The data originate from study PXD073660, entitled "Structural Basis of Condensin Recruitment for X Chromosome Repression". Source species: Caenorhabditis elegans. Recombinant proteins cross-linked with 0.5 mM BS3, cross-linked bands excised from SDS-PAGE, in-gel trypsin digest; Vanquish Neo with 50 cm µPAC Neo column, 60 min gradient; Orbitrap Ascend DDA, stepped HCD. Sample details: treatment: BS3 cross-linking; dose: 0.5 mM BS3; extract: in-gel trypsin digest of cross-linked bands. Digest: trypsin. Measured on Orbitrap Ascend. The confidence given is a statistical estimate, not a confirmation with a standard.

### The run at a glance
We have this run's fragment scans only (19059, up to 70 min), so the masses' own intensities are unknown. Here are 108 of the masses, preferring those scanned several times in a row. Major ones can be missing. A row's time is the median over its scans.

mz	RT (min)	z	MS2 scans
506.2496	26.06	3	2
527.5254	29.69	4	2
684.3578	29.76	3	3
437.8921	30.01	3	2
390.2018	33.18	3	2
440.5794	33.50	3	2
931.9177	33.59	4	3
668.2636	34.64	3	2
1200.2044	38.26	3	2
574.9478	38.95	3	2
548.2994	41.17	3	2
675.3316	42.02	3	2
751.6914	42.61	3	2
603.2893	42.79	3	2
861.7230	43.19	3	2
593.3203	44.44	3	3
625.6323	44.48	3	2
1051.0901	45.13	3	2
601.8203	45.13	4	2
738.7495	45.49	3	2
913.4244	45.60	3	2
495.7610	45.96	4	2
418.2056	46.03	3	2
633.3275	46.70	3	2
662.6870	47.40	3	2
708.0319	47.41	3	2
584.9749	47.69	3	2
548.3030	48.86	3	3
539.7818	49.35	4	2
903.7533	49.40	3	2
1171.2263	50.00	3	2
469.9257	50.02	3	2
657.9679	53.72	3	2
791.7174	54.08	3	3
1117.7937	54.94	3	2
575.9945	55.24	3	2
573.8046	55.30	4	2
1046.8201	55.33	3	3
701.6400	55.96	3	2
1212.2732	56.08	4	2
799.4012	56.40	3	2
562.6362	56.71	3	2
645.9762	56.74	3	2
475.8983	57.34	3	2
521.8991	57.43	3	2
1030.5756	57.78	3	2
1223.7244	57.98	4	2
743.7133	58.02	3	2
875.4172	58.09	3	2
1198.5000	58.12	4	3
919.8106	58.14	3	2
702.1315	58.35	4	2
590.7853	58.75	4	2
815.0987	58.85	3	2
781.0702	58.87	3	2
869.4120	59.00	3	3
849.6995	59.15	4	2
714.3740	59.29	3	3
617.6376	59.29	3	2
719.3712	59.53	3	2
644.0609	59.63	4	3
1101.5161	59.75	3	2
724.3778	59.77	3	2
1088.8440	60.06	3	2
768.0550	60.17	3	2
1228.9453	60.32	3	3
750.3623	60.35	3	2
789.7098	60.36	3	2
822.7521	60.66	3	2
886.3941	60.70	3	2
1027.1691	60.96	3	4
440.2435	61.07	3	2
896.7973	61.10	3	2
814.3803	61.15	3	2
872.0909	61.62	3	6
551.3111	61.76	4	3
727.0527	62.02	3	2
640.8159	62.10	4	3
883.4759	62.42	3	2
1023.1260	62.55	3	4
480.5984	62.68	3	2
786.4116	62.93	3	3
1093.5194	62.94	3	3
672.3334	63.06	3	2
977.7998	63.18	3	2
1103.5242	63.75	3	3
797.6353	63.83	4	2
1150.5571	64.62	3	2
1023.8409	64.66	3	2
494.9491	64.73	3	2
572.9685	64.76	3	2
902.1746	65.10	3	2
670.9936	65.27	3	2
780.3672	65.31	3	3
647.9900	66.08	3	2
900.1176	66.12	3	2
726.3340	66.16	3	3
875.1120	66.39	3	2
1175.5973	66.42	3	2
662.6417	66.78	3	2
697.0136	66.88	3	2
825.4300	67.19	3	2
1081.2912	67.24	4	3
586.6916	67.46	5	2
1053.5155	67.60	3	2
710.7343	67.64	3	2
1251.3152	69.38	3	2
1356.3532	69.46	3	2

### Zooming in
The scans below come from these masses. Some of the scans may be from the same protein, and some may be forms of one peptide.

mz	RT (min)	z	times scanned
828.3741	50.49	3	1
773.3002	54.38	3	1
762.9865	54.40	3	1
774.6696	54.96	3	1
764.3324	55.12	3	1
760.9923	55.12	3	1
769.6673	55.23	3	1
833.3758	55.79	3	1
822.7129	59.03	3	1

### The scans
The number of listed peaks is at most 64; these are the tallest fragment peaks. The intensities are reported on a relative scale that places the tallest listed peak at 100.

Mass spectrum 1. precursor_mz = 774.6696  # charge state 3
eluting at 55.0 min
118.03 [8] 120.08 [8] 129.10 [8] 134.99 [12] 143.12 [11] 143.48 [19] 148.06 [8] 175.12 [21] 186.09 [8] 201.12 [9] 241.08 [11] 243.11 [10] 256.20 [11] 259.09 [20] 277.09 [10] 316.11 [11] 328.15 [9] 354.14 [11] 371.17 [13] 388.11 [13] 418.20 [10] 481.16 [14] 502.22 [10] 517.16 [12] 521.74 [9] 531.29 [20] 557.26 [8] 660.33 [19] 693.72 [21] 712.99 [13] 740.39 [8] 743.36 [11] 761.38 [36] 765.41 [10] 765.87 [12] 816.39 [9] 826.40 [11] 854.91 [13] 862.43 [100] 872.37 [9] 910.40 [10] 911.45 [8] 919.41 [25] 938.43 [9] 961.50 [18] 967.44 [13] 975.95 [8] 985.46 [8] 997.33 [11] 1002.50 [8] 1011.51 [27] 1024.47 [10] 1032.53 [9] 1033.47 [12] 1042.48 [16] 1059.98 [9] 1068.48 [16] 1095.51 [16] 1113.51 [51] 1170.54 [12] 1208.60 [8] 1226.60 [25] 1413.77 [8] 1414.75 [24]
Suggested sequence: GAGGQPTTSDLGAIVEEEEM[Oxidation]E[Carbamidomethyl]E, 30%
Source protein: Condensin complex subunit dpy-26 (dpy-26, G5EGE9), if the peptide is right
Marked peaks: b13 (1113.51), b14 (1226.60), b13-H2O (1095.51), b12 (1042.48), y3 (481.16), b5 (371.17), b11-H2O (967.44), y7 (997.33), b5-NH3 (354.14), y2-H2O (316.11), b12-H2O (1024.47), int(PTTSD) (502.22), b4 (243.11), b10 (872.37), y1 (148.06), b3 (186.09), b11 (985.46), b14-H2O (1208.60)

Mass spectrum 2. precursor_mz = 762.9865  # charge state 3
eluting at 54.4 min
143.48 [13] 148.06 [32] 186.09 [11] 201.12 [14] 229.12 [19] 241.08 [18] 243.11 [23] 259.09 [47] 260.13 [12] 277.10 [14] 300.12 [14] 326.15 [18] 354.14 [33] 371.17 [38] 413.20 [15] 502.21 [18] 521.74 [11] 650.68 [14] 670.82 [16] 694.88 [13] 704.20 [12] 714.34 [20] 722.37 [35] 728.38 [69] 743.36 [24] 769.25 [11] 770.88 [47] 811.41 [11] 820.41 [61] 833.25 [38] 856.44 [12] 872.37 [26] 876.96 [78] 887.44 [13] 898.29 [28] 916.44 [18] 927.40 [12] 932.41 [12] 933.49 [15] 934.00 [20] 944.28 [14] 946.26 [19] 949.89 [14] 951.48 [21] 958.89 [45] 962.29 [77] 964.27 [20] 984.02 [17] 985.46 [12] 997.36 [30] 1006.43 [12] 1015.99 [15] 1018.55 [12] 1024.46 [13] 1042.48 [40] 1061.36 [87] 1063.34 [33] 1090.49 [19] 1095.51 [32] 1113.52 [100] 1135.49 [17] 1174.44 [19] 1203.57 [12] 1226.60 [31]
Suggested sequence: GAGGQPTTSDLGAIVEEEEM[Oxidation]EE with a sodium ion in place of a proton (+21.982 Da) (unlocalised), 90%
Source protein: Condensin complex subunit dpy-26 (dpy-26, G5EGE9)
Marked peaks: b13 (1113.52), y8 (1061.36), y7 (962.29), y2-H2O (259.09), b12 (1042.48), b5 (371.17), y6 (833.25), b5-NH3 (354.14), b13-H2O (1095.51), y1 (148.06), b14 (1226.60), y8-CH4SO (997.36), y7-CH4SO (898.29), b10 (872.37), b4 (243.11), int(DL) (229.12), y9 (1174.44), int(PTTSD) (502.21), int(DL-CO) (201.12), y7-H2O (944.28), y2 (277.10), b12-H2O (1024.46), b11 (985.46), y5 (704.20), b3 (186.09), y6-CH4SO (769.25)

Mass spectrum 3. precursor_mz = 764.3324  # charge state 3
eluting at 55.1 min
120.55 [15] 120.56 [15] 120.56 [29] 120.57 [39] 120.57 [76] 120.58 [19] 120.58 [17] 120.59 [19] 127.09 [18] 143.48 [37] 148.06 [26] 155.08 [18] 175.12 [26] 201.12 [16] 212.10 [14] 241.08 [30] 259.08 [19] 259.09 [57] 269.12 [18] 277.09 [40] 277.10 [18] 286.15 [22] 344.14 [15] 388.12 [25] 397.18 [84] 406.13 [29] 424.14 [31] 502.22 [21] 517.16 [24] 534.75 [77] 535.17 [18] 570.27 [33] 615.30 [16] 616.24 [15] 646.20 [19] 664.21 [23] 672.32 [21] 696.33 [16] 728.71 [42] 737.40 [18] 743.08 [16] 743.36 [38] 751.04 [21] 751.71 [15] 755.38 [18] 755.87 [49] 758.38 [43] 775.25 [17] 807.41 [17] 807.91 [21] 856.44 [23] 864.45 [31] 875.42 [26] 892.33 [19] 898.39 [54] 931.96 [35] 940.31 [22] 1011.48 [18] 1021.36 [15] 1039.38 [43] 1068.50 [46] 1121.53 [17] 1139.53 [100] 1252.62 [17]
Suggested sequence: [Delta:H(2)C(2)]-GAGGQPTTSDLGAIVEEEEM[Oxidation]EE, 80%
Source protein: Condensin complex subunit dpy-26 (dpy-26, G5EGE9), if the peptide is right
Marked peaks: b13 (1139.53), b5 (397.18), y2-H2O (259.09), b10 (898.39), b12 (1068.50), y8 (1039.38), y3 (424.14), y3-H2O (406.13), y1 (148.06), y5-H2O (664.21), y7 (940.31), int(PTTSD) (502.22), y2 (277.10), b4 (269.12), b2 (155.08), a2 (127.09), b11 (1011.48), y4-H2O (535.17), b13-H2O (1121.53), b14 (1252.62), b8 (696.33), int(PTTSDL) (615.30), y8-H2O (1021.36), b3 (212.10)

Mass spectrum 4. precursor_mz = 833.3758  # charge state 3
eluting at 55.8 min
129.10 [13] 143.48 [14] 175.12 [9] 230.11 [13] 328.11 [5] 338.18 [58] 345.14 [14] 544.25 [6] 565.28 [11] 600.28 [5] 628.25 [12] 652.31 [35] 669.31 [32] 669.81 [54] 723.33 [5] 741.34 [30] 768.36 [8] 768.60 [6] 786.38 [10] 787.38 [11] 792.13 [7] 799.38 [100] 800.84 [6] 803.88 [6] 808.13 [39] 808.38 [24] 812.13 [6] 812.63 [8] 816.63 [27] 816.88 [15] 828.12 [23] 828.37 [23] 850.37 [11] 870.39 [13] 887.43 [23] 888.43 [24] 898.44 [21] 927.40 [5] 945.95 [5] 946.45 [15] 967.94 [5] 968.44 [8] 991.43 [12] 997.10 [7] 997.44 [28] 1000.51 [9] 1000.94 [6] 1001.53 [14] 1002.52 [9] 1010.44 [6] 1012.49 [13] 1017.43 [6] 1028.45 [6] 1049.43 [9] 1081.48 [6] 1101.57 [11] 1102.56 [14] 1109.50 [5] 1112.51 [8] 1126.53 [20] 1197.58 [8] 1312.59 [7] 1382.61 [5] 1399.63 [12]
Suggested sequence: TQDPDAIEGTASDANNVFSNLM[Dioxidation]R, 85%
Source protein: Condensin complex subunit dpy-26 (dpy-26, G5EGE9)
Marked peaks: y6 (799.38), y5 (652.31), b7 (741.34), y7 (898.44), y9 (1126.53), b3 (345.14), y8 (1012.49), b8 (870.39), b2 (230.11), b6 (628.25), y12 (1399.63), y4 (565.28), y1 (175.12), y10 (1197.58), y11 (1312.59), b10-H2O (1010.44), b11-H2O (1081.48), b10 (1028.45), b7-H2O (723.33), y9-NH3 (1109.50), y12-NH3 (1382.61), b9 (927.40), b3-NH3 (328.11)

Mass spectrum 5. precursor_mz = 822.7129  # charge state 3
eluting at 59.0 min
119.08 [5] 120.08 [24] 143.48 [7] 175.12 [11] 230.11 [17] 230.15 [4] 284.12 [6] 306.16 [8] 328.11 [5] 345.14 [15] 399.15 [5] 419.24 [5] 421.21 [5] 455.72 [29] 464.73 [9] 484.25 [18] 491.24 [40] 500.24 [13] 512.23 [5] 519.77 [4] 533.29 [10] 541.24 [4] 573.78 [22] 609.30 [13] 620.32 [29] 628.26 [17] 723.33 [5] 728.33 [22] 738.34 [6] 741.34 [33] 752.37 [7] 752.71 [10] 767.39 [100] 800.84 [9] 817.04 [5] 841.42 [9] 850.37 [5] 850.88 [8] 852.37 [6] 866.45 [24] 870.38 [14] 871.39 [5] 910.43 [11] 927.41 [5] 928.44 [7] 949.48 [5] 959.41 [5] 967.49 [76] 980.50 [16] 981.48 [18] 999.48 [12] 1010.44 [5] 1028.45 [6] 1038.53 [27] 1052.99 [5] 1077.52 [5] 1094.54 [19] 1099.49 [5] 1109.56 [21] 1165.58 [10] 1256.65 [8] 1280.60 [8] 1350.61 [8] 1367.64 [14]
Relative to scan 4, this peptide measures about 31.99 Da lighter. Shared peaks include that scan's b2, b3, b6, b7, b8, b9, b10 and y1. Moved by the same mass: that scan's y4 to 533.29, y5 to 620.32, y6 to 767.39, y7 to 866.45, y8 to 980.50.
Suggested sequence: TQDPDAIEGTASDANNVFSNLMR, 99%
Source protein: Condensin complex subunit dpy-26 (dpy-26, G5EGE9)
Marked peaks: y6 (767.39), b7 (741.34), y5 (620.32), imm(F) (120.08), y7 (866.45), y9 (1094.54), b6 (628.26), b2 (230.11), y8 (980.50), b3 (345.14), b8 (870.38), y12 (1367.64), y1 (175.12), y4 (533.29), y10 (1165.58), y12-NH3 (1350.61), y11 (1280.60), y2 (306.16), b10 (1028.45), int(PDA) (284.12), b8-H2O (852.37), b3-NH3 (328.11), b10-H2O (1010.44), b11 (1099.49), y9-NH3 (1077.52), int(DPDA) (399.15), b9 (927.41), prec-NH3^3+ (817.04), b7-H2O (723.33), y3 (419.24), y20-NH3^2+ (1052.99)

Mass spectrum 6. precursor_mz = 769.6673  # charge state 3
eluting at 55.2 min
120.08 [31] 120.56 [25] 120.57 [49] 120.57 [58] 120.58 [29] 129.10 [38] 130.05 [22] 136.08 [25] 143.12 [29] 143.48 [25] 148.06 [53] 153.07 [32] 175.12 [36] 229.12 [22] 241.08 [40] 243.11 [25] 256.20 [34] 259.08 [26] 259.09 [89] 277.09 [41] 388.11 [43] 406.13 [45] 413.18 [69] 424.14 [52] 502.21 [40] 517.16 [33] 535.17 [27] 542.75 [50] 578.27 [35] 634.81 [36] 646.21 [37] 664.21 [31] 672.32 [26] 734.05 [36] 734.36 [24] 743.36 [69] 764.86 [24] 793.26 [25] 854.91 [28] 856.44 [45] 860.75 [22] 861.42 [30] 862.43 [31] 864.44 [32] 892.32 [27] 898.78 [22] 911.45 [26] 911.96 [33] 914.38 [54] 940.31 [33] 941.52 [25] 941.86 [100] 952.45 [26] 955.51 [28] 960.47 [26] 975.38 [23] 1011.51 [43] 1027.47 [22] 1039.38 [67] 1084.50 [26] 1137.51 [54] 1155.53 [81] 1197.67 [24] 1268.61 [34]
Suggested sequence: unidentified

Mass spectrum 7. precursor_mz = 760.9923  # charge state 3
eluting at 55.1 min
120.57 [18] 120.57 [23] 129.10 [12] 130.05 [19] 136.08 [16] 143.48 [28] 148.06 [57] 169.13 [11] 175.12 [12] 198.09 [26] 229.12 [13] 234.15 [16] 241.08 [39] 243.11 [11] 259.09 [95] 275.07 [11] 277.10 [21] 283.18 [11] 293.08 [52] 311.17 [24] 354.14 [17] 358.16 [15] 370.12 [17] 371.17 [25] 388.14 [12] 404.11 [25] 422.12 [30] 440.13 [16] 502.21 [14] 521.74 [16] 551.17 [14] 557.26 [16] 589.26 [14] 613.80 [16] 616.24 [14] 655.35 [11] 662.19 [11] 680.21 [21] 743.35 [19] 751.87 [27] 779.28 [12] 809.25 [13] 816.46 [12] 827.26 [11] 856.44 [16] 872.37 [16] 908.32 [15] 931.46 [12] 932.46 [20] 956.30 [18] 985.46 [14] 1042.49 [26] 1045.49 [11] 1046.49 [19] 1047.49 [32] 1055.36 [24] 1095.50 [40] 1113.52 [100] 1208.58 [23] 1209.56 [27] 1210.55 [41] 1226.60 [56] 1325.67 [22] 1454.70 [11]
Relative to scan 2, this peptide measures about 5.98 Da lighter. The peaks in common include scan 2's b5, b10, b11, b12, b13, b14, y1 and y2. Shifted by that mass: that scan's y6 to 827.26, y7 to 956.30, y8 to 1055.36.
Suggested sequence: GAGGQPTTSDLGAIVEEEEM[Dioxidation]EE, 90%
Source protein: Condensin complex subunit dpy-26 (dpy-26, G5EGE9)
Marked peaks: b13 (1113.52), y2-H2O (259.09), y1 (148.06), b14 (1226.60), int(EM[Dioxidation]) (293.08), b13-H2O (1095.50), y3-H2O (422.12), b14-NH3 (1209.56), b12 (1042.49), b5 (371.17), y8 (1055.36), b14-H2O (1208.58), b15 (1325.67), y5-H2O (680.21), y2 (277.10), y1-H2O (130.05), y7 (956.30), int(EEE-H2O) (370.12), b5-NH3 (354.14), b10 (872.37), y3 (440.13), int(VEE) (358.16), int(PTTSD) (502.21), b11 (985.46), y4-H2O (551.17), int(DL) (229.12), y6-H2O (809.25), int(EEE) (388.14), y6 (827.26), int(EM[Dioxidation]-H2O) (275.07), b4 (243.11), b16 (1454.70)

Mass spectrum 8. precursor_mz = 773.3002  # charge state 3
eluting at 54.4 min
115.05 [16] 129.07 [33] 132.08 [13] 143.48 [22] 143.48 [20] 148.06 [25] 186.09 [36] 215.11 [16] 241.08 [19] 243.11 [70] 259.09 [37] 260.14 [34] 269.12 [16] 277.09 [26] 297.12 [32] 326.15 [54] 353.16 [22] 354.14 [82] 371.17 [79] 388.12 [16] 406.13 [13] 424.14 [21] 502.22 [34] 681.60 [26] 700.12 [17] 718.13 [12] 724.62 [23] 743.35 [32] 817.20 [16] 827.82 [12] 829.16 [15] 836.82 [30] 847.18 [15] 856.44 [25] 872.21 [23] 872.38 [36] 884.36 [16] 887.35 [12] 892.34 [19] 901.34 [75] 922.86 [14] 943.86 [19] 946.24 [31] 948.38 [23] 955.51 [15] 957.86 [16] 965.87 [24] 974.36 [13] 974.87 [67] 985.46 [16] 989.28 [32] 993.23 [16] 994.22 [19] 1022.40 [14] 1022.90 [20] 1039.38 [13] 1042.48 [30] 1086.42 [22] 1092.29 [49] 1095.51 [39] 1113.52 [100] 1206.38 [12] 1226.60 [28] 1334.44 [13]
Compared with scan 2, the neutral mass is about 30.94 Da heavier. The peaks in common include that scan's b4, b5, b10, b11, b12, b13, b14 and y1. Moved by the same mass: that scan's y7 to 993.23, y8 to 1092.29.
Suggested sequence: GAGGQPTTSDLGAIVEEEEM[Oxidation]EE with an iron(III) ion in place of three protons (+52.911 Da); the site is not settled, 90%
Source protein: Condensin complex subunit dpy-26 (dpy-26, G5EGE9)
Marked peaks: b13 (1113.52), b5-NH3 (354.14), b5 (371.17), b4 (243.11), y8 (1092.29), b13-H2O (1095.51), y2-H2O (259.09), b3 (186.09), b10 (872.38), int(PTTSD) (502.22), b2 (129.07), b12 (1042.48), b14 (1226.60), int(EM[Oxidation]) (277.09), y1 (148.06), b5-H2O (353.16), y3 (424.14), y7 13C (994.22), int(GG) (115.05), y7 (993.23), a4 (215.11), b11 (985.46), y3-H2O (406.13)

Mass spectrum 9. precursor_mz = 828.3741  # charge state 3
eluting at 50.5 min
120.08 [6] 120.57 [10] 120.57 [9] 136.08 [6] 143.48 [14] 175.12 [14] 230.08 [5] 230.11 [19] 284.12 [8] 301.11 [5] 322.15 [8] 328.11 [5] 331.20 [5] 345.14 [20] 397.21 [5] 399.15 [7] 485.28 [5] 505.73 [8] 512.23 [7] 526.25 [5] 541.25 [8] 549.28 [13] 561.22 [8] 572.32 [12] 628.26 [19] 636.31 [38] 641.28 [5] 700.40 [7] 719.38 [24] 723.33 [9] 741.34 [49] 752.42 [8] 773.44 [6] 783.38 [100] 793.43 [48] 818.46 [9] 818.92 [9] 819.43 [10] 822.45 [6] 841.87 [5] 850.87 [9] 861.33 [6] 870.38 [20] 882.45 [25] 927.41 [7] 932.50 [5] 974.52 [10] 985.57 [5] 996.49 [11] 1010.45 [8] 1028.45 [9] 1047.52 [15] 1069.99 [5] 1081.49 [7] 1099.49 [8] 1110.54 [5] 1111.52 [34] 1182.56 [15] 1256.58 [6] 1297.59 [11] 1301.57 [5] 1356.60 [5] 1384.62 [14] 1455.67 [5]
Relative to scan 5, this peptide measures about 16.98 Da heavier. The peaks in common include scan 5's b3, b6, b7, b8, b9, b10, b11 and y1. Shifted by that mass: scan 5's y9 to 1111.52, y10 to 1182.56, y11 to 1297.59, y12 to 1384.62.
Suggested sequence: TQDPDAIEGTASDAN[Deamidated]NVFSNLM[Oxidation]R, 95%
Source protein: Condensin complex subunit dpy-26 (dpy-26, G5EGE9)
Marked peaks: y6 (783.38), b7 (741.34), y5 (636.31), y9 (1111.52), y7 (882.45), y6-CH4SO (719.38), b3 (345.14), b8 (870.38), b6 (628.26), b2 (230.11), y9-CH4SO (1047.52), y10 (1182.56), y12 (1384.62), y1 (175.12), y4 (549.28), y5-CH4SO (572.32), y8 (996.49), y11 (1297.59), y7-CH4SO (818.46), b7-H2O (723.33), b10 (1028.45), b10-H2O (1010.45), b11 (1099.49), int(PDA) (284.12), y2 (322.15), b9 (927.41), b11-H2O (1081.49), int(DPDA) (399.15), imm(F) (120.08), int(PDAI) (397.21), y20^2+ (1069.99), b3-NH3 (328.11), int(N[Deamidated]N) (230.08), int(AN[Deamidated]N) (301.11), y13 (1455.67), y8-CH4SO (932.50), int(PDAIE) (526.25), y4-CH4SO (485.28)

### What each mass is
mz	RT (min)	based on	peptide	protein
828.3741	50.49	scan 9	TQDPDAIEGTASDAN[Deamidated]NVFSNLM[Oxidation]R	dpy-26
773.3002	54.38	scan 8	GAGGQPTTSDLGAIVEEEEM[Oxidation]EE with an iron(III) ion in place of three protons (+52.911 Da); the site is not settled	dpy-26
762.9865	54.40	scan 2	GAGGQPTTSDLGAIVEEEEM[Oxidation]EE + a sodium ion in place of a proton (+21.982 Da) (site open)	dpy-26
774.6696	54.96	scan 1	GAGGQPTTSDLGAIVEEEEM[Oxidation]E[Carbamidomethyl]E (only a guess)	dpy-26, if the peptide is right
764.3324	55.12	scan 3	[Delta:H(2)C(2)]-GAGGQPTTSDLGAIVEEEEM[Oxidation]EE (uncertain)	dpy-26, if the peptide is right
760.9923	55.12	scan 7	GAGGQPTTSDLGAIVEEEEM[Dioxidation]EE	dpy-26
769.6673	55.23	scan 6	unassigned	-
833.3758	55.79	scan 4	TQDPDAIEGTASDANNVFSNLM[Dioxidation]R	dpy-26
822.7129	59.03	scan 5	TQDPDAIEGTASDANNVFSNLMR	dpy-26

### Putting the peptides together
- Scans 2, 4, 5, 7, 8 and 9: 2 peptides of Condensin complex subunit dpy-26 (dpy-26, G5EGE9). These scans cover residues 1208-1230 and 1242-1263 of its 1263 residues. Scans 1 and 3 may belong here too.